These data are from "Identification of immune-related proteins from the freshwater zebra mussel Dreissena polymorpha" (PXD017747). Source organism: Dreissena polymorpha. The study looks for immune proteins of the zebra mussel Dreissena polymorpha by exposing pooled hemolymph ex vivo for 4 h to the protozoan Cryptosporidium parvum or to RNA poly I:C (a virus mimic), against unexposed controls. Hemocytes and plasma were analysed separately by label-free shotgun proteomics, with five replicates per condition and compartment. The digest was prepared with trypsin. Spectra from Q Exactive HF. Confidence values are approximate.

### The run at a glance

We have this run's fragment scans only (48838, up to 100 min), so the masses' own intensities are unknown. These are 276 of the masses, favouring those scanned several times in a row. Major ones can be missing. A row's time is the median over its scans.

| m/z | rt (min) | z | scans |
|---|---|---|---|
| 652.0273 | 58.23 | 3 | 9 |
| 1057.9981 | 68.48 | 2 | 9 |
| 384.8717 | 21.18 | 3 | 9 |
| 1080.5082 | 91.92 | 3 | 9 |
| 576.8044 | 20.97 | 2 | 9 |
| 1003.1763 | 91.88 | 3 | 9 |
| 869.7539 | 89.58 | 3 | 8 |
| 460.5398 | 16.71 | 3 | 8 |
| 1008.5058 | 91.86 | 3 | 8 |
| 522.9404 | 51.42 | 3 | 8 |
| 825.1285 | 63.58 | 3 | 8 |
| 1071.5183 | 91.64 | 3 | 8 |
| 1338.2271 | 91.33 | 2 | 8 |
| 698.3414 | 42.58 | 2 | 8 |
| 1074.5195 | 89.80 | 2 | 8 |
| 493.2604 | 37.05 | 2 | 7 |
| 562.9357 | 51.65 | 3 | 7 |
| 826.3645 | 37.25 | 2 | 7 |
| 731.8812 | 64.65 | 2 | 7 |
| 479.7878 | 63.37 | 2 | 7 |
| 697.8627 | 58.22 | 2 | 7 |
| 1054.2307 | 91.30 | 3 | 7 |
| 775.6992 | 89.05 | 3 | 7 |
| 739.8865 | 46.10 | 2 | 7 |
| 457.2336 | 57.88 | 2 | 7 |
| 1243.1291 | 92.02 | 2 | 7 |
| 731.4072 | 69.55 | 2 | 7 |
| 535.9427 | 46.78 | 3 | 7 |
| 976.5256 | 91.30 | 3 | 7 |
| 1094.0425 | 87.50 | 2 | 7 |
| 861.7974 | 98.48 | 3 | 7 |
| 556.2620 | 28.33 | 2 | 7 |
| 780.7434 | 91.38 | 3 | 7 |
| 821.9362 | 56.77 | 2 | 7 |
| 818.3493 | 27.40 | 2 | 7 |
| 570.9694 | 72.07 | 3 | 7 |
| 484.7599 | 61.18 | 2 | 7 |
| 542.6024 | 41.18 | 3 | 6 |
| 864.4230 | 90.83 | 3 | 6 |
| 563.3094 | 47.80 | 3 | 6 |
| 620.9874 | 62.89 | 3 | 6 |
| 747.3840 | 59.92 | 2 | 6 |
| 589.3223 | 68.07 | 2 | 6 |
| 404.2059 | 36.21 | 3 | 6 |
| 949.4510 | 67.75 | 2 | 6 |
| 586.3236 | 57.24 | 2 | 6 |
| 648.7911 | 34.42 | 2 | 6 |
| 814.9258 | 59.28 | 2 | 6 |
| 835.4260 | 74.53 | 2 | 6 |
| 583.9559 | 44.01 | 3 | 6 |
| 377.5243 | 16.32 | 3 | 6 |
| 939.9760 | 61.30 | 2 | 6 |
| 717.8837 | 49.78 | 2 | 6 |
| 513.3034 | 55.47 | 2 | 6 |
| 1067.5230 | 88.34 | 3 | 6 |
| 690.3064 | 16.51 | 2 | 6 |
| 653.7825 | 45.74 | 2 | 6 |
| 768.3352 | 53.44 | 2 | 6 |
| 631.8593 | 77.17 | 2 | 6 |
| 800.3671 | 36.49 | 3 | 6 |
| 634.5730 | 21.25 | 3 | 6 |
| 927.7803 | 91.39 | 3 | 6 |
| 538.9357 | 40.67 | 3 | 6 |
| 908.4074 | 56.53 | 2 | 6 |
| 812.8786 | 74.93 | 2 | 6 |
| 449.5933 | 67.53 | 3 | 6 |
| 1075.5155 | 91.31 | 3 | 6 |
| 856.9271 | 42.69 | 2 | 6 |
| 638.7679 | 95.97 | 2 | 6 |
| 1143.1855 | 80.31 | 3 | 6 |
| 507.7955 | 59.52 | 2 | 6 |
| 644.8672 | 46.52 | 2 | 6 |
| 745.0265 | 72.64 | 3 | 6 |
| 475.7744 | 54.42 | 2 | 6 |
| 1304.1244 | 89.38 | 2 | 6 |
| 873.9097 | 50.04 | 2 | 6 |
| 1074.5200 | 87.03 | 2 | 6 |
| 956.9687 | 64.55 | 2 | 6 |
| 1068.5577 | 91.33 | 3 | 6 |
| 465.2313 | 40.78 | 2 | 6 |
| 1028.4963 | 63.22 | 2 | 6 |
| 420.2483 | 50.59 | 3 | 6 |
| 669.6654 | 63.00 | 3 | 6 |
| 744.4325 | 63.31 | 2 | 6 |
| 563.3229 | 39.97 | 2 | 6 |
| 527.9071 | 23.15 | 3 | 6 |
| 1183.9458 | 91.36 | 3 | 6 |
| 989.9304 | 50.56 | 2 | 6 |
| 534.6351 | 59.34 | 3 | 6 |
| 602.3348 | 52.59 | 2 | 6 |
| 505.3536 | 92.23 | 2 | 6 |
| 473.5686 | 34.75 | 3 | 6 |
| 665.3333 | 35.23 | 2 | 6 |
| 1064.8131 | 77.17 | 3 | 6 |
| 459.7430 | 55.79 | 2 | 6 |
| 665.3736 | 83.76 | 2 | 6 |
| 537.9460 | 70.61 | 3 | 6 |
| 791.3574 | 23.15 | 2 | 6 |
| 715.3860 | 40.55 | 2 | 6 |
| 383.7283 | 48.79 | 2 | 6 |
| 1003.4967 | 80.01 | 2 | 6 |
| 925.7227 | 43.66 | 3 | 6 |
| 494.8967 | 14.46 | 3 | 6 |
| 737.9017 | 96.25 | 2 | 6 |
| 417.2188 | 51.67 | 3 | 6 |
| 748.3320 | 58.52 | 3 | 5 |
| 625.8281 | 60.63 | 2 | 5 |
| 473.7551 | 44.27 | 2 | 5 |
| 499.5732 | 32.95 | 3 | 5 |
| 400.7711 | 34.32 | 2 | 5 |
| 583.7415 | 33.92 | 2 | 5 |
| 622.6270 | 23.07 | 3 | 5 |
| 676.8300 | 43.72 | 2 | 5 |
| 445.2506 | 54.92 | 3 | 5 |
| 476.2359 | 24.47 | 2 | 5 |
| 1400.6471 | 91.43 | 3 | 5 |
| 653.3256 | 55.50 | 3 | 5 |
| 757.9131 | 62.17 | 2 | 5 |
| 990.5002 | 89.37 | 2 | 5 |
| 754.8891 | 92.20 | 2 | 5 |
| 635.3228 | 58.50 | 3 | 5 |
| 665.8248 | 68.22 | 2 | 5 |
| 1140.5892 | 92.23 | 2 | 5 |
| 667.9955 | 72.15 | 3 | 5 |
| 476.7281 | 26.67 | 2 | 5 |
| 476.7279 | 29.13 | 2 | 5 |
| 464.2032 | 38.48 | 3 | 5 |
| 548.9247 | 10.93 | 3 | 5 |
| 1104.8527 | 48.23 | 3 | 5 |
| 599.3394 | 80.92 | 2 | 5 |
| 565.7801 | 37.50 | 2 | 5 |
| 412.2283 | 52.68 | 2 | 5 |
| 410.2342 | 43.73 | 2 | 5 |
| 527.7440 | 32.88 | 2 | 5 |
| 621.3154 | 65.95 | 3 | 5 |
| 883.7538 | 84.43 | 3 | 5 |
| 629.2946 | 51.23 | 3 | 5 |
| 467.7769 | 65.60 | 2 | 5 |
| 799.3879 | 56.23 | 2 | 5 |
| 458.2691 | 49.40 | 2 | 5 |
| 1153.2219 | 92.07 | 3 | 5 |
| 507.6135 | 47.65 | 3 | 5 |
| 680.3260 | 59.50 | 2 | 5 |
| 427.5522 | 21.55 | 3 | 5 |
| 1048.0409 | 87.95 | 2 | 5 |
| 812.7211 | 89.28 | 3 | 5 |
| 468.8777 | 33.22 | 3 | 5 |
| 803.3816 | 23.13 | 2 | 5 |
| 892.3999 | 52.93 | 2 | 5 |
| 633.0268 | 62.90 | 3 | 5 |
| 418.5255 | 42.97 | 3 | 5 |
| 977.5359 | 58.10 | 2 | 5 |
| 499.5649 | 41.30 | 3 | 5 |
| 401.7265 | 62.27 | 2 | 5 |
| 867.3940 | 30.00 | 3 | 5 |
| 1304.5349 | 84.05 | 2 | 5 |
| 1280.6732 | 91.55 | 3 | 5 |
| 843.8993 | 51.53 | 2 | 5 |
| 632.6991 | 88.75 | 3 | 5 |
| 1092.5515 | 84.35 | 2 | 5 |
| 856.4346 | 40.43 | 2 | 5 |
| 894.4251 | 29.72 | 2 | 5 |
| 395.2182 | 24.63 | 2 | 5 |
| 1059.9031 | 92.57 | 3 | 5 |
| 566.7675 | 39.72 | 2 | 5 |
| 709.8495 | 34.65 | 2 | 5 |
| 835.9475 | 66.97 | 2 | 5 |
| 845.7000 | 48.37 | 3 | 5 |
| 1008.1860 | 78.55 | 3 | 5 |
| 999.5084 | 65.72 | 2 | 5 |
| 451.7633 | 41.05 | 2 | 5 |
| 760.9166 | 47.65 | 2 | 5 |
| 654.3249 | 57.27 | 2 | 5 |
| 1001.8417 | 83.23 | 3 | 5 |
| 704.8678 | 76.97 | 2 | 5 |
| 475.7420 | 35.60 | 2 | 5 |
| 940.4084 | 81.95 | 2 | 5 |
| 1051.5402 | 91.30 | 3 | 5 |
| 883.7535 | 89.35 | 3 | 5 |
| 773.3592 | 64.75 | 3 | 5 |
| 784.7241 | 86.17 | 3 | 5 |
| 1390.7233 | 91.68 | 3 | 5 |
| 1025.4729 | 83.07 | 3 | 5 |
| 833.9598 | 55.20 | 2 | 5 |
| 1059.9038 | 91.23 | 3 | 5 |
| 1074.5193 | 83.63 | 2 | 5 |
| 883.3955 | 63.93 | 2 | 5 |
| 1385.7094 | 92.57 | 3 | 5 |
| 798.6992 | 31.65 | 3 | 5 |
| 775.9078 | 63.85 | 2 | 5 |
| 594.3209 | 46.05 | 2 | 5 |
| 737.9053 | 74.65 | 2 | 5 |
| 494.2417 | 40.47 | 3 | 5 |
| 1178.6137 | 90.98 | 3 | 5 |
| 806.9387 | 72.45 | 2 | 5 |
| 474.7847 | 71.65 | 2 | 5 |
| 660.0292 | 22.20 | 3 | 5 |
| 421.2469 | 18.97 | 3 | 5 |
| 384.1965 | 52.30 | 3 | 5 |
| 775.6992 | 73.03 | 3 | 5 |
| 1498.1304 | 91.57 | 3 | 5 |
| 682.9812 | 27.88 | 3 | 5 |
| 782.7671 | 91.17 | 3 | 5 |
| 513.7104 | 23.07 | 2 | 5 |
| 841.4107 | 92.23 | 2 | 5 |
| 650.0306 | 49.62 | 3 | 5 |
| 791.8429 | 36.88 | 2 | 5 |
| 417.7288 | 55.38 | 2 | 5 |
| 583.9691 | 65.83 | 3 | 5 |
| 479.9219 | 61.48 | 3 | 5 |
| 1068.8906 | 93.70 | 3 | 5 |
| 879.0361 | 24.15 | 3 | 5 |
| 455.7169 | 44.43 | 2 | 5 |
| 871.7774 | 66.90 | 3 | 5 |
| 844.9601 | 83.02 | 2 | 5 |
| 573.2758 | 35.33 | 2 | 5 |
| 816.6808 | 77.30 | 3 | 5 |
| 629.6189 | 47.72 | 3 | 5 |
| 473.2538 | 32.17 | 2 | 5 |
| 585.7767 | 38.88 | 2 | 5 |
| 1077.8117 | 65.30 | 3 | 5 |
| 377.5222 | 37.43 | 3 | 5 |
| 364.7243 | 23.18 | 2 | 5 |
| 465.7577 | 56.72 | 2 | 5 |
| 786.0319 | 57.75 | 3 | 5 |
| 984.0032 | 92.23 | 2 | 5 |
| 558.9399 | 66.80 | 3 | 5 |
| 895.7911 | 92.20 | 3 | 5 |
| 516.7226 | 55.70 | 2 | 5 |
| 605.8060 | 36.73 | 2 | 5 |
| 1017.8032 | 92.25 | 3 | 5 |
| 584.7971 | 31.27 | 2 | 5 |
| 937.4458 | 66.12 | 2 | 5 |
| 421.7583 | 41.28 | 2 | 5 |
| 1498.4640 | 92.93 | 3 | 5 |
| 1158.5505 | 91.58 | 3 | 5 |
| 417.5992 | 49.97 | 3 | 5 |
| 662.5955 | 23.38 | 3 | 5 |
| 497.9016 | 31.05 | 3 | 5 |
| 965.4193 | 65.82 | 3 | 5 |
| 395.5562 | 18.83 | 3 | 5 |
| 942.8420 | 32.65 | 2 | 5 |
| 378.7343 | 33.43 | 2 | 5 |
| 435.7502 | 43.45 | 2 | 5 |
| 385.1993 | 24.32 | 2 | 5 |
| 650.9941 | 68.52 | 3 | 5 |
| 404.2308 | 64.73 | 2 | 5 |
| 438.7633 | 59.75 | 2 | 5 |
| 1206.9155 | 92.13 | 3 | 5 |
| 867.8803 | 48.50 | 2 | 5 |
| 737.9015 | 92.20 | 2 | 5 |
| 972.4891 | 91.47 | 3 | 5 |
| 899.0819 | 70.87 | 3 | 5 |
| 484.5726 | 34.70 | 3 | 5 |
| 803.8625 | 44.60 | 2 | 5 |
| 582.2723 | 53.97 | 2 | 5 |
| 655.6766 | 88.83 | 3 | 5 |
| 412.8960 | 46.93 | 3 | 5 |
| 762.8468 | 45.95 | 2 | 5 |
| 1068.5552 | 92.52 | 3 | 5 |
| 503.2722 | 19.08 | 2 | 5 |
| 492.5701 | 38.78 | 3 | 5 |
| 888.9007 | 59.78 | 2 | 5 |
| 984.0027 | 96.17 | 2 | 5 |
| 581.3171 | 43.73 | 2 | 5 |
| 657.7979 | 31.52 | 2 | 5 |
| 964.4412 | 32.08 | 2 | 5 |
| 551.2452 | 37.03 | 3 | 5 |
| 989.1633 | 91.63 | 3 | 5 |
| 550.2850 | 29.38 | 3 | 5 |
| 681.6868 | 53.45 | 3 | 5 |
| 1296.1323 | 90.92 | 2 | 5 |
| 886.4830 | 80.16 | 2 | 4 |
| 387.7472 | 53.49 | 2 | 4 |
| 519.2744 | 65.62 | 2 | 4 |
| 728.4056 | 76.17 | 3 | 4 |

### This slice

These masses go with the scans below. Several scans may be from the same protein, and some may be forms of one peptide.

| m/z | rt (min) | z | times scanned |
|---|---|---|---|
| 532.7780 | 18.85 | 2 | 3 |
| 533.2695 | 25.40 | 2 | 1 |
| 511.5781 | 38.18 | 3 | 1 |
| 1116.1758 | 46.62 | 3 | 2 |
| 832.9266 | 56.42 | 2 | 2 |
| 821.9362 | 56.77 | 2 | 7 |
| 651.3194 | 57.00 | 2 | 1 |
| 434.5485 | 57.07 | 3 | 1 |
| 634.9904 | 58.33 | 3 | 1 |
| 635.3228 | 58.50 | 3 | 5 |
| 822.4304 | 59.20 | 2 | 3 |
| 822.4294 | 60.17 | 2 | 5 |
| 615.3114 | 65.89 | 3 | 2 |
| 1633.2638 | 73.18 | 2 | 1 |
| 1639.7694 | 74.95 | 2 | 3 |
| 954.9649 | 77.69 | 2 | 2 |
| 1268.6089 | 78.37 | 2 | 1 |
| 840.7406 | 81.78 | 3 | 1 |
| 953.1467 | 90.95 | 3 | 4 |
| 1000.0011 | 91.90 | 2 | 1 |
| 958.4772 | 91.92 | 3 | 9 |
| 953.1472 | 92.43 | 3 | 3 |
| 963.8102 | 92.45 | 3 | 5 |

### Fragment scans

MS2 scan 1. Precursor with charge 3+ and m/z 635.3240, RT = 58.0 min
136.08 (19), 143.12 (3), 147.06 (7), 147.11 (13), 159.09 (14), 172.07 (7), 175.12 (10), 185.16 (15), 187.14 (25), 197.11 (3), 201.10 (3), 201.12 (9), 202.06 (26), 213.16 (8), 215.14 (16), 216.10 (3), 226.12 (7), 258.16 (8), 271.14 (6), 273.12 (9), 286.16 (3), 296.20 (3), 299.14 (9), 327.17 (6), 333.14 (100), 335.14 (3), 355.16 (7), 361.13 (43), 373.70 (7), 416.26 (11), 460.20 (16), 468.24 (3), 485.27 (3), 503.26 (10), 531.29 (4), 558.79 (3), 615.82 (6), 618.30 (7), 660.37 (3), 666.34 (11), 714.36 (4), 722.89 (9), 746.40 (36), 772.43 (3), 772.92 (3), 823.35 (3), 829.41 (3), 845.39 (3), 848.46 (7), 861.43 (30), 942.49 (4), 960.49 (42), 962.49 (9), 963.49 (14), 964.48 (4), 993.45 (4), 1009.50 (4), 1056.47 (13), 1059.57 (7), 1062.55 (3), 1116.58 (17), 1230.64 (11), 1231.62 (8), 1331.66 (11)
Putative IDs:
#1 (+43.01)-MWVLTNGVVDSRPC(+57.02)VK (85%)
Source protein: Alpha-2-macroglobulin (DPMN_107739, A0A9D4K7I7)
Fragment ions: a1 (147.06); y1 (147.11); W immonium (159.09); int NG (172.07); int VL-CO (185.16); int LT-CO (187.14); int VL (213.16); int LT (215.14); int TN (216.10); int WV-CO (258.16); int NGV (271.14); int TNG (273.12); int WV (286.16); a2 (333.14); b2 (361.13); y6^2+ (373.70); b3 (460.20); y4 (503.26); y10^2+ (558.79); y11^2+ (615.82); y12^2+ (666.34); y13-NH3^2+ (714.36); y13^2+ (722.89); y6 (746.40); y14^2+ (772.43); b7 (845.39); y7 (861.43); y8-H2O (942.49); y8 (960.49); y9 (1059.57); y10 (1116.58); y11 (1230.64); y12 (1331.66)

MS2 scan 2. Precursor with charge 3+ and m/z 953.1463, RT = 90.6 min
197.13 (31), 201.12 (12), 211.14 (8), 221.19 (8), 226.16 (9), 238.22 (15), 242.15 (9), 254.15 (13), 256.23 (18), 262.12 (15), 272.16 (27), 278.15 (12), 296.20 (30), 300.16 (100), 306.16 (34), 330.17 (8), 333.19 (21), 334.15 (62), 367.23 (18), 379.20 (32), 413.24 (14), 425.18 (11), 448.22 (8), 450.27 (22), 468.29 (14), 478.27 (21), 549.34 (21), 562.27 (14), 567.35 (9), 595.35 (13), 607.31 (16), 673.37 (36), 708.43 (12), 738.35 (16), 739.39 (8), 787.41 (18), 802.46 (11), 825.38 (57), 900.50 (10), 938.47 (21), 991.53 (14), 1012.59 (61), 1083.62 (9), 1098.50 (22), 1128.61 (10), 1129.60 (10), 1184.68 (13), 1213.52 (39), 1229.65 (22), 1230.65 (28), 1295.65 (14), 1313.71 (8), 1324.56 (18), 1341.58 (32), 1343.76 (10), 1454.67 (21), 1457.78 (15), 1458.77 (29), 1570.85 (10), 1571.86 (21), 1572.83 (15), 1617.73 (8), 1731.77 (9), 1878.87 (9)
Putative IDs:
#1 GEILPVVATVFNYLQDC(+57.02)ISMEVTMK (99%)
Source protein: Alpha-2-macroglobulin (DPMN_107739, A0A9D4K7I7)
Fragment ions: a3 (272.16); y2 (278.15); int PVV (296.20); b3 (300.16); int PVVA (367.23); y3 (379.20); b4 (413.24); int FNY (425.18); y4 (478.27); y5 (607.31); b7 (708.43); y6 (738.35); y7 (825.38); y8 (938.47); y9 (1098.50); y10 (1213.52); y11-NH3 (1324.56); y11 (1341.58); y12 (1454.67); y13 (1617.73); y14 (1731.77)

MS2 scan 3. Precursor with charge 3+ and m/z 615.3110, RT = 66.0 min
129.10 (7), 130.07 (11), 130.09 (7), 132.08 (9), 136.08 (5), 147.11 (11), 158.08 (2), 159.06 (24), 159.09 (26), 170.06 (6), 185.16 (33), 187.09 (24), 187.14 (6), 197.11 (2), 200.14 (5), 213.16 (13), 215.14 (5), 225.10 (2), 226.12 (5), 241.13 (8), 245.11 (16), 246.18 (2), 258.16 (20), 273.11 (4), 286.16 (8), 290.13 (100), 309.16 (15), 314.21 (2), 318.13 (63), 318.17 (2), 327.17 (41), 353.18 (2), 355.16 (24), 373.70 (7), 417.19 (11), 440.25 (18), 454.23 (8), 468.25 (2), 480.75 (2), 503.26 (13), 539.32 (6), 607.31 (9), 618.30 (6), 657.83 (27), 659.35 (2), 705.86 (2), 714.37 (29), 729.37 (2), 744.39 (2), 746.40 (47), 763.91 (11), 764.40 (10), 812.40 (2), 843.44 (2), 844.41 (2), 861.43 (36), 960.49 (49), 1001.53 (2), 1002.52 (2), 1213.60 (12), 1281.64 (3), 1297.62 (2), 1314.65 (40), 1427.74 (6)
Relative to scan 1, the neutral mass is about 60.04 Da lighter. Recurring here: that scan's y1, y4, y6, y6^2+, y7 and y8.
Putative IDs:
#1 MWVLTN(-17.03)GVVDSRPC(+57.02)VK (70%)
Source protein: Alpha-2-macroglobulin (DPMN_107739, A0A9D4K7I7), if the peptide is right
Fragment ions: y1-H2O (129.10); y1-NH3 (130.09); y1 (147.11); W immonium (159.09); int VL-CO (185.16); int LT-CO (187.14); int VL (213.16); int LT (215.14); y2 (246.18); int WV-CO (258.16); int WV (286.16); a2 (290.13); int VLT (314.21); b2 (318.13); int N(-17.03)GVV (353.18); int TN(-17.03)GV (355.16); y6^2+ (373.70); b3 (417.19); y8^2+ (480.75); y4 (503.26); y11^2+ (607.31); y12^2+ (657.83); y13-NH3^2+ (705.86); y13^2+ (714.37); y6-NH3 (729.37); y6 (746.40); y14^2+ (763.91); y7 (861.43); y8 (960.49); y11 (1213.60); y12-NH3 (1297.62); y12 (1314.65); y13 (1427.74)

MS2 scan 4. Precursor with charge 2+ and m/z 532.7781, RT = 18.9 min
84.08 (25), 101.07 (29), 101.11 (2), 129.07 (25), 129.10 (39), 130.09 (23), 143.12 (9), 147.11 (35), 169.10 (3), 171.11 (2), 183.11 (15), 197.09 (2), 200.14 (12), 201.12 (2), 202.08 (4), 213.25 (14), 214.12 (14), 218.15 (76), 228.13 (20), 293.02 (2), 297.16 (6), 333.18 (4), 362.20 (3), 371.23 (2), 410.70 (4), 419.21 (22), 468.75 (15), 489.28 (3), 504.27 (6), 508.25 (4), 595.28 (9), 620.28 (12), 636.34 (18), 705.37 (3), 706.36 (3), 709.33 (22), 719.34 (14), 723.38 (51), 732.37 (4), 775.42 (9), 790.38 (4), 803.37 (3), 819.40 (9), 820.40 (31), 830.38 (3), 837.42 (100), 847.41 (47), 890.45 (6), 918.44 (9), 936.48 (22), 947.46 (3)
Putative IDs:
#1 GAVNSFRDAK (99%)
Source protein: Alpha-2-macroglobulin (DPMN_107739, A0A9D4K7I7)
Fragment ions: K-NH3 immonium (84.08); a2 (101.07); K immonium (101.11); b2 (129.07); y1-H2O (129.10); y1-NH3 (130.09); int AV-CO (143.12); y1 (147.11); int AV (171.11); a3 (200.14); y2-NH3 (201.12); int NS (202.08); int VN (214.12); y2 (218.15); b3 (228.13); y3 (333.18); y6^2+ (362.20); y7-NH3^2+ (410.70); y7^2+ (419.21); y8^2+ (468.75); y4 (489.28); y9^2+ (504.27); y5 (636.34); y6-H2O (705.37); y6-NH3 (706.36); y6 (723.38); b7 (732.37); y7-H2O (819.40); y7-NH3 (820.40); b8-NH3 (830.38); y7 (837.42); b8 (847.41); a9 (890.45); b9 (918.44); y8 (936.48)

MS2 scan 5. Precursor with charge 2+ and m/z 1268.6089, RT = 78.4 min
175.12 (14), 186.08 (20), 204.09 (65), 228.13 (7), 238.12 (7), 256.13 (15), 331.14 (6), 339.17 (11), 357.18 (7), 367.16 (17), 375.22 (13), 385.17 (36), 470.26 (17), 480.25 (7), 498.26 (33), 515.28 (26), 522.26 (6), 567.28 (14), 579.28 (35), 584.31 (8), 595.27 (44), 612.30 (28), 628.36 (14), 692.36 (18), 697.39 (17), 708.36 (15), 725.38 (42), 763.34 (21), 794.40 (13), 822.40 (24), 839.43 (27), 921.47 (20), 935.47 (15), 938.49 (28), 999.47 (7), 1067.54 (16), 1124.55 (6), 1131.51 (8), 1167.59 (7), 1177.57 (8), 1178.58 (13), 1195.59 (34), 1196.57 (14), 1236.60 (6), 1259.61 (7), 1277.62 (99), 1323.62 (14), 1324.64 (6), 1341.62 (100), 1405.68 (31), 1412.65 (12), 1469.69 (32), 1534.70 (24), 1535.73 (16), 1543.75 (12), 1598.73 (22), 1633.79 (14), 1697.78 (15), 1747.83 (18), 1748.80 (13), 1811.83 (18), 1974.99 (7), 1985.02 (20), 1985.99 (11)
Putative IDs:
#1 PGTELNLNVEGAPGSTC(+57.02)FIGM(+15.99)LDK (99%)
Source protein: Alpha-2-macroglobulin (DPMN_107739, A0A9D4K7I7)
Fragment ions: a3 (228.13); b3-H2O (238.12); b3 (256.13); a4 (357.18); b4-H2O (367.16); y3 (375.22); b4 (385.17); a5 (470.26); b5-H2O (480.25); b5 (498.26); y5-CH4SO (515.28); y4 (522.26); y5 (579.28); a6 (584.31); b6-NH3 (595.27); b6 (612.30); y6 (692.36); a7 (697.39); b7-NH3 (708.36); b7 (725.38); b8-NH3 (822.40); b8 (839.43); b9-NH3 (921.47); y8-CH4SO (935.47); b9 (938.49); y8 (999.47); b10 (1067.54); b11 (1124.55); a12 (1167.59); b12-H2O (1177.57); b12-NH3 (1178.58); b12 (1195.59); parent-H2O^2+ (1259.61); y12-CH4SO (1277.62); y12-H2O (1323.62); y12 (1341.62); y14-CH4SO (1405.68); y13 (1412.65); y14 (1469.69); y15 (1598.73); y16-CH4SO (1633.79); b17 (1697.78); y17-CH4SO (1747.83); y17 (1811.83)

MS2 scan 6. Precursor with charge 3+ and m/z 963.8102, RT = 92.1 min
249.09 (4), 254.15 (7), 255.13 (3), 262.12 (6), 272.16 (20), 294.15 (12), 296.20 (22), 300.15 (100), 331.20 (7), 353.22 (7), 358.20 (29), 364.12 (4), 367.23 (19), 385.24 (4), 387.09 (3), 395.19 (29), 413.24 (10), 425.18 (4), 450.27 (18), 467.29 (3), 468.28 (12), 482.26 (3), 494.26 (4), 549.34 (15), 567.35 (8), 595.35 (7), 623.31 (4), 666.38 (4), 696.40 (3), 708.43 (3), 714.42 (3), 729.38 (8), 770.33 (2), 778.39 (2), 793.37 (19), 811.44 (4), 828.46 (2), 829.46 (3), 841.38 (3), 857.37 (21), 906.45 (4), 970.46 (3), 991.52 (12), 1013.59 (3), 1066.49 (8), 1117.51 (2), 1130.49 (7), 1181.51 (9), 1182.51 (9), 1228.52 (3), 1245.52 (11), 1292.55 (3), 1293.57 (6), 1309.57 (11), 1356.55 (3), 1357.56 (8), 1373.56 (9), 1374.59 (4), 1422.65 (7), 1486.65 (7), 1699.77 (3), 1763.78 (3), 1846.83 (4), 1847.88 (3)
Compared with scan 2, this peptide measures about 31.99 Da heavier. The peaks in common include that scan's b3, b4 and b7. Shifted by that mass: that scan's y6 to 770.33, y7 to 857.37, y8 to 970.46, y9 to 1130.49, y10 to 1245.52.
Putative IDs:
#1 GEILPVVATVFNYLQDC(+57.02)ISM(+15.99)EVTM(+15.99)K (99%)
Source protein: Alpha-2-macroglobulin (DPMN_107739, A0A9D4K7I7)
Fragment ions: int TM(+15.99) (249.09); int FN (262.12); a3 (272.16); y2 (294.15); int PVV (296.20); b3 (300.15); y3-CH4SO (331.20); int SM(+15.99)E (364.12); int PVVA (367.23); a4 (385.24); y3 (395.19); b4 (413.24); int FNY (425.18); int PVVAT (468.28); y4 (494.26); int PVVATV (567.35); y5 (623.31); b7 (708.43); y6 (770.33); y7-CH4SO (793.37); y7 (857.37); y8 (970.46); y9-CH4SO (1066.49); y9 (1130.49); y10-CH4SO (1181.51); y10-CH4SO M+1 (1182.51); y10 (1245.52); y11-CH4SO (1309.57); y11-NH3 (1356.55); y11 (1373.56); y12-CH4SO (1422.65); y12 (1486.65); y14-CH4SO (1699.77); y14 (1763.78); y15-CH4SO (1846.83)

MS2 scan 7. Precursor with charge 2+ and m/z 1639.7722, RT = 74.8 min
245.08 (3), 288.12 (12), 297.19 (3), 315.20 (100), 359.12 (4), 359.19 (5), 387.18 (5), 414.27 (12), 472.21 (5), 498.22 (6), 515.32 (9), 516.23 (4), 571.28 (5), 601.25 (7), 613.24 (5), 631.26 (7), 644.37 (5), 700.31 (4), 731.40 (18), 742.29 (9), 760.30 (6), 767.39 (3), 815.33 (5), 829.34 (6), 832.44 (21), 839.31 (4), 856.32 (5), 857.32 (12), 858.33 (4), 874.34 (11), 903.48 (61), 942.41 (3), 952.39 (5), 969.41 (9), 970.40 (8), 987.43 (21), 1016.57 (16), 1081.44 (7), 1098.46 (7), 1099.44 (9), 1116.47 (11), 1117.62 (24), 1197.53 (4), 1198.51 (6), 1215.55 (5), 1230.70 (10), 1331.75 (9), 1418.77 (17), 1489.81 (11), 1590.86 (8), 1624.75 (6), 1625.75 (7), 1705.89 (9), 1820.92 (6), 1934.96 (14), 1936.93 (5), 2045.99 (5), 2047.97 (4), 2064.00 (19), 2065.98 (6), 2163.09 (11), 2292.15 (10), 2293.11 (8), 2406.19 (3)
Putative IDs: no peptide assigned

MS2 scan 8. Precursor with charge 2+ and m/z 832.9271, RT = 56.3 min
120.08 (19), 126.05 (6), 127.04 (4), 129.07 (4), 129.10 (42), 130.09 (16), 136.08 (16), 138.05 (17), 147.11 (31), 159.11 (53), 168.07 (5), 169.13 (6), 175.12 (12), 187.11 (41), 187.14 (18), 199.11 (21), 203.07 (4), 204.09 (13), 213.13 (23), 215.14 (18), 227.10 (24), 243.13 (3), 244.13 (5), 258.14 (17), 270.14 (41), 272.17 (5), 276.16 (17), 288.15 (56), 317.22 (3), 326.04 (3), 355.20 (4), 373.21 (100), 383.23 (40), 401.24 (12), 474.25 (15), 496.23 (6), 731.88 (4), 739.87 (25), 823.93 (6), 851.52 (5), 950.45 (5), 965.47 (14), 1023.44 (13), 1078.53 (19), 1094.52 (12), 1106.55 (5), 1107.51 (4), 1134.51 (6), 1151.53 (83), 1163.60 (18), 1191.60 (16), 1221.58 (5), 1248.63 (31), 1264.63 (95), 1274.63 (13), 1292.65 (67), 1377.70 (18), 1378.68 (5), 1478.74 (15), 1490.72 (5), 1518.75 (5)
Putative IDs:
#1 SVTLLGENNQITPEK + a sodium ion in place of a proton (+21.982 Da) (site open) (90%)
Source protein: Alpha-2-macroglobulin (DPMN_107739, A0A9D4K7I7)
Fragment ions: y1-H2O (129.10); y1-NH3 (130.09); y1 (147.11); a2 (159.11); b2 (187.11); int TL-CO (187.14); int TP (199.11); int TL (215.14); int PE (227.10); y2-H2O (258.14); b3-H2O (270.14); y2 (276.16); b3 (288.15); y3-H2O (355.20); y3 (373.21); b4-H2O (383.23); b4 (401.24); y4 (474.25); y13^2+ (739.87); parent-H2O^2+ (823.93); b9 (950.45); b10 (1078.53); y9 (1094.52); y10-NH3 (1134.51); y10 (1151.53); a11 (1163.60); b11 (1191.60); y11 (1264.63); b12-H2O (1274.63); b12 (1292.65); y12 (1377.70); y13 (1478.74); b14 (1518.75)

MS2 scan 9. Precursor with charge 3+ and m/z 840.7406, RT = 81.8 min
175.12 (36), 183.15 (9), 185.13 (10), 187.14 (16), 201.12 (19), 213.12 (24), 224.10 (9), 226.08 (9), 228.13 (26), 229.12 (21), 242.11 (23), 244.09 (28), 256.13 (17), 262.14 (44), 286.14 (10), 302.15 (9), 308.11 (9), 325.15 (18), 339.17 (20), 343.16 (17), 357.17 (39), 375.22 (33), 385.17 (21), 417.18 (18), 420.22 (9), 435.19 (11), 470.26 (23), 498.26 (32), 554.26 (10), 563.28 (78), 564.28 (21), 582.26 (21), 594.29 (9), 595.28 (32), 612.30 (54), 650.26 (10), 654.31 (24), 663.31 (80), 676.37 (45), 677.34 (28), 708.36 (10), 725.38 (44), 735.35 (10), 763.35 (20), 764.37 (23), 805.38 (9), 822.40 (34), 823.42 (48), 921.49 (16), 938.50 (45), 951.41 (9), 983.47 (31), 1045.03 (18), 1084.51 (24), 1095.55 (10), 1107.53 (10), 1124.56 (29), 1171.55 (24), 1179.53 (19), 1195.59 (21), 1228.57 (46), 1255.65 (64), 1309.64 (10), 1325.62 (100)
Compared with scan 5, the neutral mass is about 16.00 Da lighter. Recurring here: scan 5's b4, b5, b6, b7, b9, b11, b12 and y3. Moved by the same mass: scan 5's y5 to 563.28, y6 to 676.37, y8 to 983.47, y12 to 1325.62.
Putative IDs:
#1 PGTELNLNVEGAPGSTC(+57.02)FIGMLDK (99%)
Source protein: Alpha-2-macroglobulin (DPMN_107739, A0A9D4K7I7)
Fragment ions: int VE-CO (201.12); int PGS-H2O (224.10); a3 (228.13); int VE (229.12); int PGS (242.11); b3 (256.13); y2 (262.14); int VEG (286.14); int IGM (302.15); int C(+57.02)F (308.11); int NVE-H2O (325.15); int NVE (343.16); a4 (357.17); y3 (375.22); b4 (385.17); int GMLD (417.18); b5 (498.26); y5 (563.28); b6-H2O (594.29); b6-NH3 (595.28); b6 (612.30); int PGSTC(+57.02)F (650.26); y12-H2O^2+ (654.31); y12^2+ (663.31); y6 (676.37); b7-NH3 (708.36); b7 (725.38); b8-NH3 (822.40); y7 (823.42); b9 (938.50); y8 (983.47); y9 (1084.51); b11-NH3 (1107.53); b11 (1124.56); y10 (1171.55); b12 (1195.59); y11 (1228.57); y12 (1325.62)

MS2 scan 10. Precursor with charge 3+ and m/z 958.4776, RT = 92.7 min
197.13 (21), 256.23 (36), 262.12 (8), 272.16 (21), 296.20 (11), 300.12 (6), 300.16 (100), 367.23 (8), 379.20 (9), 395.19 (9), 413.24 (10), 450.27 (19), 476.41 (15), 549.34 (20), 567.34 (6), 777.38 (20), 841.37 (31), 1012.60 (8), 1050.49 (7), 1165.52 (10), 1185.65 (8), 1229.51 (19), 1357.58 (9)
Compared with scan 6, this peptide measures about 16.00 Da lighter. Recurring here: that scan's b3 and b4. Shifted by that mass: that scan's y3 to 379.20, y7 to 841.37, y10 to 1229.51, y11 to 1357.58.
Putative IDs:
#1 GEILPVVATVFNYLQDC(+57.02)ISM(+15.99)EVTMK (60%)
#2 GEILPVVATVFNYLQDC(+57.02)ISMEVTM(+15.99)K (25%)
Source protein: Alpha-2-macroglobulin (DPMN_107739, A0A9D4K7I7)
Fragment ions for the first candidate: int PV (197.13); int FN (262.12); a3 (272.16); int PVV (296.20); b3 (300.16); int PVVA (367.23); y3 (379.20); b4 (413.24); y7-CH4SO (777.38); y7 (841.37); y9-CH4SO (1050.49); y10-CH4SO (1165.52); y10 (1229.51); y11 (1357.58)

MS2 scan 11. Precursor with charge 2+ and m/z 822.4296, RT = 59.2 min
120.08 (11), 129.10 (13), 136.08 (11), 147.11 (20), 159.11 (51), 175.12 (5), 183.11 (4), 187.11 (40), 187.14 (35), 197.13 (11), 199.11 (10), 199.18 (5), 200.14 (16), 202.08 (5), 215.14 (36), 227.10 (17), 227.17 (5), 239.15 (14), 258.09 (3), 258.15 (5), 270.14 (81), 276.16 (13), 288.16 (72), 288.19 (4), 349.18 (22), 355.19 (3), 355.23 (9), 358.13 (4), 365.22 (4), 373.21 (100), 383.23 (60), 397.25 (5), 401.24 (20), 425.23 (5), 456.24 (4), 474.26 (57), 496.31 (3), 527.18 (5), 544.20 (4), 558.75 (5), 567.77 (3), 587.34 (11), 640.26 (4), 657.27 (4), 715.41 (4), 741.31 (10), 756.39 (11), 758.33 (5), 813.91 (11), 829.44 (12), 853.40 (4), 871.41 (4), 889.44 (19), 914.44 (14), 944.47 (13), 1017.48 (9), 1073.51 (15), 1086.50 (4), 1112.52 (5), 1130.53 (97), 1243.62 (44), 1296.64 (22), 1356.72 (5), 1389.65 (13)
Relative to scan 8, the neutral mass is about 20.99 Da lighter. Shared peaks include scan 8's b2, b3, b4, y1, y2, y3 and y4. Moved by the same mass: scan 8's y9 to 1073.51, y10 to 1130.53, y11 to 1243.62.
Putative IDs:
#1 SVTLLGEN(+0.98)NQITPEK (95%)
#2 SVTLLGENN(+0.98)QITPEK (5%)
Source protein: Alpha-2-macroglobulin (DPMN_107739, A0A9D4K7I7)
Fragment ions for the first candidate: y1-H2O (129.10); y1 (147.11); a2 (159.11); b2 (187.11); int TL-CO (187.14); int TL-H2O (197.13); int TP (199.11); int LL-CO (199.18); int TL (215.14); int PE (227.10); int LL (227.17); y2-H2O (258.15); b3-H2O (270.14); y2 (276.16); b3 (288.16); int N(+0.98)NQ (358.13); y3 (373.21); b4-H2O (383.23); b4 (401.24); y4-H2O (456.24); y4 (474.26); b5-H2O (496.31); y5 (587.34); y6 (715.41); parent-NH3^2+ (813.91); y7 (829.44); y8 (944.47); y9 (1073.51); y10-H2O (1112.52); y10 (1130.53); y11 (1243.62)

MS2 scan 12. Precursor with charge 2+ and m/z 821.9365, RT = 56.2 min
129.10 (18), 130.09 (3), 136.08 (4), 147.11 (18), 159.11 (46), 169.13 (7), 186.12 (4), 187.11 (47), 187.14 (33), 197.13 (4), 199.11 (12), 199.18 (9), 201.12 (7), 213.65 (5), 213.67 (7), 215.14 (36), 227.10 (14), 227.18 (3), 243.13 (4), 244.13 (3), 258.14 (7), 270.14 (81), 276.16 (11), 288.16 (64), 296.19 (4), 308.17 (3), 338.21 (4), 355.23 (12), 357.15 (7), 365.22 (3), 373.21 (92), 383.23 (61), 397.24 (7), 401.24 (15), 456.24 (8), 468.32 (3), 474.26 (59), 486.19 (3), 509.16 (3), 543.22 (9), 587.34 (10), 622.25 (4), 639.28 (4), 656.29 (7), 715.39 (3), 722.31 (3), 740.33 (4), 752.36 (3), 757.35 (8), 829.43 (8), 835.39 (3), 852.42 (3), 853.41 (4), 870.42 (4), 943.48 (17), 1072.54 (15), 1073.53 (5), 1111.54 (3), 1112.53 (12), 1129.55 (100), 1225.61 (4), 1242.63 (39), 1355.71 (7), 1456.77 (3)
Compared with scan 11, this peptide measures about 0.99 Da lighter. Shared peaks include that scan's b4, y1, y2, y3, y4, y5, y6 and y7. Moved by the same mass: that scan's y8 to 943.48, y9 to 1072.54, y10 to 1129.55, y11 to 1242.63.
Putative IDs:
#1 SVTLLGENNQITPEK (99%)
Source protein: Alpha-2-macroglobulin (DPMN_107739, A0A9D4K7I7)
Fragment ions: y1-H2O (129.10); y1-NH3 (130.09); y1 (147.11); a2 (159.11); b2 (187.11); int TL-CO (187.14); int TL-H2O (197.13); int TP (199.11); int LL-CO (199.18); int VT (201.12); int TL (215.14); int PE (227.10); int LL (227.18); y2-H2O (258.14); b3-H2O (270.14); y2 (276.16); b3 (288.16); int NNQ (357.15); y3 (373.21); b4-H2O (383.23); b4 (401.24); y4-H2O (456.24); y4 (474.26); int ENNQ (486.19); y5 (587.34); y6 (715.39); y7 (829.43); y8 (943.48); y9 (1072.54); y10-H2O (1111.54); y10-NH3 (1112.53); y10 (1129.55); y11-NH3 (1225.61); y11 (1242.63); y12 (1355.71); y13 (1456.77)

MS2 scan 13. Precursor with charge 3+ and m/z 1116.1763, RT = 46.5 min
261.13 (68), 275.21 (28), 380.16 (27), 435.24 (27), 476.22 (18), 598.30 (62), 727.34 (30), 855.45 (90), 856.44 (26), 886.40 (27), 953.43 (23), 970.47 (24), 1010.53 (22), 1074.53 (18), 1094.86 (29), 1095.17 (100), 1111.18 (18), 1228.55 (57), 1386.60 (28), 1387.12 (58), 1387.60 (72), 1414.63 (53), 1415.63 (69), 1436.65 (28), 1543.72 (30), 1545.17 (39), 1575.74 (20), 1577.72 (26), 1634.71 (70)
Putative IDs:
#1 LM(+15.99)SQVSNAARPWSMHGYWEEDKEYC(+57.02)KK (99%)
Source protein: Alpha-2-macroglobulin (DPMN_107739, A0A9D4K7I7)
Fragment ions: b2 (261.13); y2 (275.21); y3 (435.24); b4 (476.22); y4 (598.30); y5 (727.34); y6 (855.45); y13^2+ (886.40); y7-NH3 (953.43); y7 (970.47); b10-CH4SO (1010.53); b10 (1074.53); y9 (1228.55); y22^2+ (1386.60); y10 (1414.63); y10 M+1 (1415.63); y25^2+ (1543.72); b14 (1575.74); y11 (1577.72); y12 (1634.71)

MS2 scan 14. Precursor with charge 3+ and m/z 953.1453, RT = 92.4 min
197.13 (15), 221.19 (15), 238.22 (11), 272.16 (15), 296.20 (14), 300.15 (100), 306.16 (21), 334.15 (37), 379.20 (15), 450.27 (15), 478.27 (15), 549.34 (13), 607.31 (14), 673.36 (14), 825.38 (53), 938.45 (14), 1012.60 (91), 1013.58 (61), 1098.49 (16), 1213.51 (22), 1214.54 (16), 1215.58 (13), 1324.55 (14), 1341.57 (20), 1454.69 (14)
Same precursor as scan 2, but 2 min later. The peaks in common include that scan's y3, y4, y5, y7, y8, y9, y10 and y11.
Putative IDs:
#1 GEILPVVATVFNYLQDC(+57.02)ISMEVTMK (90%)
Source protein: Alpha-2-macroglobulin (DPMN_107739, A0A9D4K7I7)
Fragment ions: int PV (197.13); a3 (272.16); int PVV (296.20); b3 (300.15); y3 (379.20); y4 (478.27); y5 (607.31); y7 (825.38); y8 (938.45); y9 (1098.49); y10 (1213.51); y11-NH3 (1324.55); y11 (1341.57)

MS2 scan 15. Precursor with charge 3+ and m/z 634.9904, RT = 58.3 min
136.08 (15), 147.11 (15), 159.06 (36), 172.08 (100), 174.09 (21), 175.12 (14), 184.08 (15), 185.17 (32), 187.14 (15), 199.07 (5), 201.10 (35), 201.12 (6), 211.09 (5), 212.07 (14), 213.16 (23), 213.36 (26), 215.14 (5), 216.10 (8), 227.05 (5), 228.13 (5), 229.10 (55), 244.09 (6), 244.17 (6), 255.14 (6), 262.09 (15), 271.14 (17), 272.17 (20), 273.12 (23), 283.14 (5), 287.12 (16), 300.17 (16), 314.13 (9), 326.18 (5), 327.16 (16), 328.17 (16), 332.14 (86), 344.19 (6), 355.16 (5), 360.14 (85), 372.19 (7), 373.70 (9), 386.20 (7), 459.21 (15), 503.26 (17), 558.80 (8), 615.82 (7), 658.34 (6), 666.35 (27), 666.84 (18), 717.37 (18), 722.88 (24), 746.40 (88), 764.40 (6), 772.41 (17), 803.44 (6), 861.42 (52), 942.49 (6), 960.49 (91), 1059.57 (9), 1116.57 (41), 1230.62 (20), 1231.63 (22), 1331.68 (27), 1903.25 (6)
Relative to scan 1, the neutral mass is about 1.00 Da lighter. The peaks in common include that scan's y10, y10^2+, y11, y11^2+, y12, y12^2+, y13^2+ and y14^2+. Moved by the same mass: scan 1's b2 to 360.14, b3 to 459.21.
Putative IDs:
#1 (+26.02)-M(+15.99)WVLTNGVVDSRPC(+57.02)VK (60%)
#2 (+26.02)-MW(+15.99)VLTNGVVDSRPC(+57.02)VK (15%)
Source protein: Alpha-2-macroglobulin (DPMN_107739, A0A9D4K7I7), if the peptide is right
Fragment ions for the first candidate: y1 (147.11); int VL-CO (185.17); int LT-CO (187.14); int VL (213.16); int LT (215.14); int TN (216.10); int NGV (271.14); int TNG (273.12); a2 (332.14); b2 (360.14); int TNGV (372.19); y6^2+ (373.70); int LTNG (386.20); b3 (459.21); y4 (503.26); y10^2+ (558.80); y11^2+ (615.82); y12^2+ (666.35); y13^2+ (722.88); y6 (746.40); y14^2+ (772.41); y7 (861.42); y8-H2O (942.49); y8 (960.49); y9 (1059.57); y10 (1116.57); y11 (1230.62); y11 M+1 (1231.63); y12 (1331.68)

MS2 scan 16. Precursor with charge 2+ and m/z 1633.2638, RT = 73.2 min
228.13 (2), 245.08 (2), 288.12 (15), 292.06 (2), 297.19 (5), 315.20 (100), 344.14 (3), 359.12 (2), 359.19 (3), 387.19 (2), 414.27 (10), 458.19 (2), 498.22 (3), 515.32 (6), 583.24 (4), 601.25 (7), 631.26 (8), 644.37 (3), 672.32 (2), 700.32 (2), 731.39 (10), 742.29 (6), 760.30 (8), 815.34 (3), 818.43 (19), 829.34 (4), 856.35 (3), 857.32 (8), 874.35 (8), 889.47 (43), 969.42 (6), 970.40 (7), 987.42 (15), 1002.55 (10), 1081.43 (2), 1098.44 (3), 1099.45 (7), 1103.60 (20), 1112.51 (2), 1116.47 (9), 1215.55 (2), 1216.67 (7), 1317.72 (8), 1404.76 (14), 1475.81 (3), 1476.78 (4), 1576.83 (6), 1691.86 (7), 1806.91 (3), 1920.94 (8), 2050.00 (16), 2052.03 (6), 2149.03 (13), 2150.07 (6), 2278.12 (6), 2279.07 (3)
Putative IDs:
#1 TADVEDENLEVENDDTASTLTIASSETVPAK via the M+1 peak (99%)
Source protein: Alpha-2-macroglobulin (DPMN_107739, A0A9D4K7I7)
Fragment ions: int NL (228.13); int ED (245.08); b3 (288.12); y3 (315.20); int DVE (344.14); int DEN (359.12); a4 (359.19); b4 (387.19); y4 (414.27); int VEND (458.19); b5-H2O (498.22); y5 (515.32); b6 (631.26); y6 (644.37); y7 (731.39); b7-H2O (742.29); b7 (760.30); y8 (818.43); b8-H2O (856.35); b8-NH3 (857.32); b8 (874.35); y9 (889.47); b9-H2O (969.42); b9-NH3 (970.40); b9 (987.42); y10 (1002.55); b10-H2O (1098.44); b10-NH3 (1099.45); y11 (1103.60); b10 (1116.47); b11 (1215.55); y12 (1216.67); y13 (1317.72); y14 (1404.76); y15 (1475.81); y16 (1576.83); y17 (1691.86); y18 (1806.91); y19 (1920.94); y20 (2050.00); y21 (2149.03); y22 (2278.12)

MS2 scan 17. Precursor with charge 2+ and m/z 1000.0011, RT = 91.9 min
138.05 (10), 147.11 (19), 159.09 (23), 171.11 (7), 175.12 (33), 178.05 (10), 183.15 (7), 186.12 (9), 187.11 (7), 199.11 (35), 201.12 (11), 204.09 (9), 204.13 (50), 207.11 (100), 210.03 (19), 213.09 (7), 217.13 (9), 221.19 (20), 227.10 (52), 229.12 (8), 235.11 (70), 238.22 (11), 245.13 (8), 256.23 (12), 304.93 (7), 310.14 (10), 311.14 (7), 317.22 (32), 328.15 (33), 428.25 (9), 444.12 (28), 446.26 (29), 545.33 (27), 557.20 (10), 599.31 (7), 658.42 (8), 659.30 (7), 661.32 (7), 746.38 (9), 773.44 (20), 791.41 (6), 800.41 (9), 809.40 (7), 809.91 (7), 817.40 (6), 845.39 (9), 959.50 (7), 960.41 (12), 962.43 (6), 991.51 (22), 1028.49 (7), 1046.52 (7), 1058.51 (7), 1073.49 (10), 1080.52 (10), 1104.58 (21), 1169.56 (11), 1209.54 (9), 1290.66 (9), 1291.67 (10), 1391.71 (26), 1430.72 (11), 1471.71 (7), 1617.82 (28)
Putative IDs:
#1 SFFPETWLW(+31.99)DIVELGK (90%)
Source protein: Alpha-2-macroglobulin (DPMN_107739, A0A9D4K7I7)
Fragment ions: y1 (147.11); W immonium (159.09); int LG (171.11); y2-H2O (186.12); y2-NH3 (187.11); int PE-CO (199.11); int DI-CO (201.12); y2 (204.13); a2 (207.11); int FP-CO (217.13); int PE (227.10); int DI (229.12); b2 (235.11); int FP (245.13); int PET-H2O (310.14); y3 (317.22); int PET (328.15); y4-H2O (428.25); y4 (446.26); y5 (545.33); y6 (658.42); y7 (773.44); y13-H2O^2+ (800.41); y13^2+ (809.40); y13^2+ M+1 (809.91); y8 (991.51); y9 (1104.58); y10 (1290.66); y10 M+1 (1291.67); y11 (1391.71); y13 (1617.82)

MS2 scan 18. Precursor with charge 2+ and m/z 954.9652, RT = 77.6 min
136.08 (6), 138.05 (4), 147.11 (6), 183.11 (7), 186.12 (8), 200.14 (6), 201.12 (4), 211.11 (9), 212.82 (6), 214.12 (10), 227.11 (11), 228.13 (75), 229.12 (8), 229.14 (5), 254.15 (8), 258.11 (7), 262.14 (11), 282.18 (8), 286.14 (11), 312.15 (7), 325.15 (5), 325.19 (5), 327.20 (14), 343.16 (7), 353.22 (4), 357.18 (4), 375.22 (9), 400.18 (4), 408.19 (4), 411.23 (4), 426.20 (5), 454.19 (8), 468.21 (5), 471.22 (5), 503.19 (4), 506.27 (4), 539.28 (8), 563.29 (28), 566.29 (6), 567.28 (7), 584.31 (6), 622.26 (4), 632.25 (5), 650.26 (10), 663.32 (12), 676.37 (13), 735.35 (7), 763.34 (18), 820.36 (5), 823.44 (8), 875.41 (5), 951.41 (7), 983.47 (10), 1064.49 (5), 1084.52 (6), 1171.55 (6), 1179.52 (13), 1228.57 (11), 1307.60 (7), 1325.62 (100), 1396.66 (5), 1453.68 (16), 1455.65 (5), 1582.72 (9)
Against scan 9, this peptide measures about 611.28 Da lighter. Recurring here: that scan's y6, y7, y8, y9, y10, y11, y12 and y12^2+. Shifted by that mass: that scan's b9 to 327.20 (b3 here), b12 to 584.31 (b6 here).
Putative IDs:
#1 LNVEGAPGSTC(+57.02)FIGMLDK (99%)
Source protein: Alpha-2-macroglobulin (DPMN_107739, A0A9D4K7I7)
Fragment ions: y1 (147.11); int NV-CO (186.12); a2 (200.14); b2-NH3 (211.11); int NV (214.12); b2 (228.13); int EGA (258.11); y2 (262.14); int VEG (286.14); int NVE-H2O (325.15); b3 (327.20); int NVE (343.16); int VEGA (357.18); y3 (375.22); int NVEG (400.18); int PGSTC(+57.02) (503.19); y4 (506.27); y5 (563.29); b6-H2O (566.29); b6-NH3 (567.28); b6 (584.31); int PGSTC(+57.02)F (650.26); y12^2+ (663.32); y6 (676.37); y7 (823.44); y8 (983.47); y9 (1084.52); y10 (1171.55); y11 (1228.57); y12 (1325.62); y13 (1396.66); y14 (1453.68); y15 (1582.72)

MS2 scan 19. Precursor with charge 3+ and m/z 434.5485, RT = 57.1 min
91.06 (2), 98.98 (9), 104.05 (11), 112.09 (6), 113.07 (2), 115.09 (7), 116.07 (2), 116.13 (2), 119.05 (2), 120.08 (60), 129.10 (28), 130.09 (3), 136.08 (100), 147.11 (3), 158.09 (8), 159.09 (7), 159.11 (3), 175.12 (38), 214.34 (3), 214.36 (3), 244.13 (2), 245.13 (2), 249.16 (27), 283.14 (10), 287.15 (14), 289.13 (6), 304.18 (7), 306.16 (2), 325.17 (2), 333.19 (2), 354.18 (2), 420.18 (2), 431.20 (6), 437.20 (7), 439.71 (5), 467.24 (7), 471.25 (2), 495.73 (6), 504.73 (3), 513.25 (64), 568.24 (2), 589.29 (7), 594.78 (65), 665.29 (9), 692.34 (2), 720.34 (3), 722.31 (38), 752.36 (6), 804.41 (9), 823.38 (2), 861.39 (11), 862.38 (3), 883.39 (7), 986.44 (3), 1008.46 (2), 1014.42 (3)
Putative IDs:
#1 LYFRGPMMMR (99%)
Source protein: Alpha-2-macroglobulin (DPMN_107739, A0A9D4K7I7)
Fragment ions: M immonium (104.05); R-NH3 immonium (112.09); F immonium (120.08); Y immonium (136.08); y1-NH3 (158.09); y1 (175.12); a2 (249.16); y2-NH3 (289.13); int FR (304.18); y2 (306.16); y7-NH3^2+ (431.20); y3 (437.20); y7^2+ (439.71); int YFR (467.24); y8-NH3^2+ (504.73); y8^2+ (513.25); y4 (568.24); y9^2+ (594.78); y5 (665.29); y6 (722.31); y7-NH3 (861.39); y8-NH3 (1008.46)

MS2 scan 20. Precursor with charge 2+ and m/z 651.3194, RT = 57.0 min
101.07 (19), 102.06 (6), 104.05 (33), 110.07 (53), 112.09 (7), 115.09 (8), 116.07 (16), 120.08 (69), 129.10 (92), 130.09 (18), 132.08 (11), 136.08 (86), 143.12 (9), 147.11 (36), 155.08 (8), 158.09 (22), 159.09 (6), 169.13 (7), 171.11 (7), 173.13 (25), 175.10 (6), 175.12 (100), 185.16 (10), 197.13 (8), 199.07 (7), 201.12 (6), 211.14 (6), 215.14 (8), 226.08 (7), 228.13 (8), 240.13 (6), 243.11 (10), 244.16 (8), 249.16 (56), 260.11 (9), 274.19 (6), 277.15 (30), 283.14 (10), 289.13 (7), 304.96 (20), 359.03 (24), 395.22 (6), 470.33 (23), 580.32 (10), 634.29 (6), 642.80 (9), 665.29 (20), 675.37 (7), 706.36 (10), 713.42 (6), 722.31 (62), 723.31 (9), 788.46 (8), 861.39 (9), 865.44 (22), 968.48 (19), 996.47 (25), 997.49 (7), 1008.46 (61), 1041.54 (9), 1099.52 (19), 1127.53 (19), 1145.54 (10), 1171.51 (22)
Same neutral mass as scan 19, in a different charge state and at about the same time. The peaks in common include that scan's y1, y5 and y6.
Putative IDs:
#1 LYFRGPMMMR (99%)
Source protein: Alpha-2-macroglobulin (DPMN_107739, A0A9D4K7I7)
Fragment ions: M immonium (104.05); R-NH3 immonium (112.09); F immonium (120.08); Y immonium (136.08); int GP (155.08); y1-NH3 (158.09); y1 (175.12); a2 (249.16); b2 (277.15); y2-NH3 (289.13); b4 (580.32); parent-NH3^2+ (642.80); y5 (665.29); y6 (722.31); y7-NH3 (861.39); b7 (865.44); a8 (968.48); b8 (996.47); y8-NH3 (1008.46); a9 (1099.52); b9 (1127.53); y9-NH3 (1171.51)

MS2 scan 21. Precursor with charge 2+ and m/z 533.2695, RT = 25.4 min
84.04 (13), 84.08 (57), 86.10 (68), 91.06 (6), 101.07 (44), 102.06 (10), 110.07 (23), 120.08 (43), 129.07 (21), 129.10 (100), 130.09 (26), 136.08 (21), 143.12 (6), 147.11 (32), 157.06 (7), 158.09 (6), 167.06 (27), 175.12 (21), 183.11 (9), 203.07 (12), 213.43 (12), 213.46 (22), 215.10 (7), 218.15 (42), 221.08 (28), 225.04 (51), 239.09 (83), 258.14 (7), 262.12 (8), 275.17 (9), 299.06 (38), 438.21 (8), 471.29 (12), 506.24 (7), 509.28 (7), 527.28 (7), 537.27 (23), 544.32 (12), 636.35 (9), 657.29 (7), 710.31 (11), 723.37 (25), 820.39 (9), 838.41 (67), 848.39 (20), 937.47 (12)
Compared with scan 4, the neutral mass is about 0.98 Da heavier. The peaks in common include scan 4's b2, y1, y2, y5 and y6. Shifted by that mass: that scan's b8 to 848.39, y7 to 838.41, y8 to 937.47.
Putative IDs:
#1 GAVN(+0.98)SFRDAK (99%)
Source protein: Alpha-2-macroglobulin (DPMN_107739, A0A9D4K7I7)
Fragment ions: K-NH3 immonium (84.08); a2 (101.07); F immonium (120.08); b2 (129.07); y1-H2O (129.10); y1-NH3 (130.09); y1 (147.11); y2 (218.15); int N(+0.98)SFR (506.24); y5 (636.35); y6 (723.37); y7-H2O (820.39); y7 (838.41); b8 (848.39); y8 (937.47)

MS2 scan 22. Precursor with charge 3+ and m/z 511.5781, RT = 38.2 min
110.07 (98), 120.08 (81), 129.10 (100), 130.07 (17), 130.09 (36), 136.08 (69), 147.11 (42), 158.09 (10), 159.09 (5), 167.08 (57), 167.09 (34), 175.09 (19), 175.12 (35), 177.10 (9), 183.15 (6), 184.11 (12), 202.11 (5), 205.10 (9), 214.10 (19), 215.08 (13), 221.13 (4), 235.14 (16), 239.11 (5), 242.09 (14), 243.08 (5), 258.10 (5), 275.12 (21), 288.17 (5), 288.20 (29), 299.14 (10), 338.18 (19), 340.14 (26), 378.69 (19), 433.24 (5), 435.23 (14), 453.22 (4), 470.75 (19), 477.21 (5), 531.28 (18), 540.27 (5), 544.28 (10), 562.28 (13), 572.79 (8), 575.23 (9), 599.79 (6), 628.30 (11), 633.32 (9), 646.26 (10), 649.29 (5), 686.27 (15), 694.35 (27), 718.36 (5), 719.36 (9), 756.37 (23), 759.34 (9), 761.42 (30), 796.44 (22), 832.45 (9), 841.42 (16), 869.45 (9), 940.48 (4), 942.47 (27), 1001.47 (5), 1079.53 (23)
Putative IDs:
#1 QMEGFALH(+57.02)EGTGAK (90%)
Source protein: Alpha-2-macroglobulin (DPMN_107739, A0A9D4K7I7)
Fragment ions: H immonium (110.07); F immonium (120.08); y1-H2O (129.10); y1-NH3 (130.09); y1 (147.11); b2-H2O (242.09); b2-NH3 (243.08); y7^2+ (378.69); y5 (433.24); y8^2+ (435.23); y9^2+ (470.75); y10^2+ (544.28); y6 (562.28); y11^2+ (572.79); b5-H2O (575.23); y12-H2O^2+ (628.30); b6-H2O (646.26); b12-H2O^2+ (649.29); y7 (756.37); b7-H2O (759.34); y8 (869.45); y9 (940.48)

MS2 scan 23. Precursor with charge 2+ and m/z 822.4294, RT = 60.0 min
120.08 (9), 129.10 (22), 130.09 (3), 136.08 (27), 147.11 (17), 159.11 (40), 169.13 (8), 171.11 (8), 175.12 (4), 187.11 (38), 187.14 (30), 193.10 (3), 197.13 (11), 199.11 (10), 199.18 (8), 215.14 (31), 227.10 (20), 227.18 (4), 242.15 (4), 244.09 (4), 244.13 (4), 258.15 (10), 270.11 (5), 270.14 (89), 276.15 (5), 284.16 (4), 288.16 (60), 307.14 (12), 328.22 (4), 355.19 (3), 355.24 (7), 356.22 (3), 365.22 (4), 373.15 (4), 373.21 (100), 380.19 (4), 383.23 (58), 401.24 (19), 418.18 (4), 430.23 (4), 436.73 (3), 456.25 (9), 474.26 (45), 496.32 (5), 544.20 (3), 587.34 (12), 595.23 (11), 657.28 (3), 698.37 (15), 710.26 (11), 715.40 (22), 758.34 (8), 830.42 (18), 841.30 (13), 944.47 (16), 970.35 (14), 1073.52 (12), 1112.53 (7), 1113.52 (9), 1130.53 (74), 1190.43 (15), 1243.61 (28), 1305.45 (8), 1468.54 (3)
Same precursor as scan 11. A modification may sit on another residue here, which would move the fragments between the two sites. Shared peaks include that scan's y3, y4, y5, y6, y8, y9, y10 and y11.
Putative IDs:
#1 SVTLLGENN(+0.98)QITPEK (98%)
Source protein: Alpha-2-macroglobulin (DPMN_107739, A0A9D4K7I7)
Fragment ions: y1-H2O (129.10); y1-NH3 (130.09); y1 (147.11); a2 (159.11); int LG (171.11); b2 (187.11); int TL-CO (187.14); int TL-H2O (197.13); int TP (199.11); int LL-CO (199.18); int TL (215.14); int PE (227.10); int LL (227.18); int QI (242.15); int EN (244.09); y2-H2O (258.15); b3-H2O (270.14); y2 (276.15); b3 (288.16); int TLL (328.22); y3 (373.21); b4-H2O (383.23); b4 (401.24); y4-H2O (456.25); y4 (474.26); b5-H2O (496.32); y5 (587.34); y6-NH3 (698.37); y6 (715.40); y7 (830.42); y8 (944.47); y9 (1073.52); y10-H2O (1112.53); y10-NH3 (1113.52); y10 (1130.53); y11 (1243.61)

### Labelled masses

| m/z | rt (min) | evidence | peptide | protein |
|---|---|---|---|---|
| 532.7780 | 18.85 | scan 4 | GAVNSFRDAK | Alpha-2-macroglobulin (A0A9D4K7I7) |
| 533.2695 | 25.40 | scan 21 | GAVN(+0.98)SFRDAK | Alpha-2-macroglobulin (A0A9D4K7I7) |
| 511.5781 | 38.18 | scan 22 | QMEGFALH(+57.02)EGTGAK | Alpha-2-macroglobulin (A0A9D4K7I7) |
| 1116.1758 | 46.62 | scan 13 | LM(+15.99)SQVSNAARPWSMHGYWEEDKEYC(+57.02)KK | Alpha-2-macroglobulin (A0A9D4K7I7) |
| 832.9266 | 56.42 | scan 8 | SVTLLGENNQITPEK, carrying a sodium ion in place of a proton (+21.982 Da) at an undetermined site | Alpha-2-macroglobulin (A0A9D4K7I7) |
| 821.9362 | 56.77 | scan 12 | SVTLLGENNQITPEK | Alpha-2-macroglobulin (A0A9D4K7I7) |
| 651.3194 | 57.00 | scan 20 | LYFRGPMMMR | Alpha-2-macroglobulin (A0A9D4K7I7) |
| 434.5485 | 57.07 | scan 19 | LYFRGPMMMR | Alpha-2-macroglobulin (A0A9D4K7I7) |
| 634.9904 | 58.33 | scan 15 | (+26.02)-M(+15.99)WVLTNGVVDSRPC(+57.02)VK (uncertain) | Alpha-2-macroglobulin (A0A9D4K7I7), if the peptide is right |
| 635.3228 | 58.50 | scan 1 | (+43.01)-MWVLTNGVVDSRPC(+57.02)VK | Alpha-2-macroglobulin (A0A9D4K7I7) |
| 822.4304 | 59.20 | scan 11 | SVTLLGEN(+0.98)NQITPEK (site uncertain) | Alpha-2-macroglobulin (A0A9D4K7I7) |
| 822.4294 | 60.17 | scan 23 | SVTLLGENN(+0.98)QITPEK | Alpha-2-macroglobulin (A0A9D4K7I7) |
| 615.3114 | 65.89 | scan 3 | MWVLTN(-17.03)GVVDSRPC(+57.02)VK (uncertain) | Alpha-2-macroglobulin (A0A9D4K7I7), if the peptide is right |
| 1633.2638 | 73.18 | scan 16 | TADVEDENLEVENDDTASTLTIASSETVPAK via the M+1 peak | Alpha-2-macroglobulin (A0A9D4K7I7) |
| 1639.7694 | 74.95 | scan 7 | unknown | - |
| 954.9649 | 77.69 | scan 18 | LNVEGAPGSTC(+57.02)FIGMLDK | Alpha-2-macroglobulin (A0A9D4K7I7) |
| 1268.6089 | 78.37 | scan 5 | PGTELNLNVEGAPGSTC(+57.02)FIGM(+15.99)LDK | Alpha-2-macroglobulin (A0A9D4K7I7) |
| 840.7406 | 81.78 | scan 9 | PGTELNLNVEGAPGSTC(+57.02)FIGMLDK | Alpha-2-macroglobulin (A0A9D4K7I7) |
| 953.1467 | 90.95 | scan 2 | GEILPVVATVFNYLQDC(+57.02)ISMEVTMK | Alpha-2-macroglobulin (A0A9D4K7I7) |
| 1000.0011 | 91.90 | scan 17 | SFFPETWLW(+31.99)DIVELGK | Alpha-2-macroglobulin (A0A9D4K7I7) |
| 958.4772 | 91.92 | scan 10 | GEILPVVATVFNYLQDC(+57.02)ISM(+15.99)EVTMK (site uncertain) | Alpha-2-macroglobulin (A0A9D4K7I7) |
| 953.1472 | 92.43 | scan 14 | GEILPVVATVFNYLQDC(+57.02)ISMEVTMK | Alpha-2-macroglobulin (A0A9D4K7I7) |
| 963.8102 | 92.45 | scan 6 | GEILPVVATVFNYLQDC(+57.02)ISM(+15.99)EVTM(+15.99)K | Alpha-2-macroglobulin (A0A9D4K7I7) |

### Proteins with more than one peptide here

- Scans 1, 2, 4, 5, 6, 8, 9, 10, 11, 12, 13, 14, 16, 17, 18, 19, 20, 21, 22 and 23: 11 peptides of Alpha-2-macroglobulin (DPMN_107739, A0A9D4K7I7). These scans cover residues 713-778, 801-826, 831-871, 877-892 and 949-987 of its 1786 residues. Scans 3 and 15 may belong here too.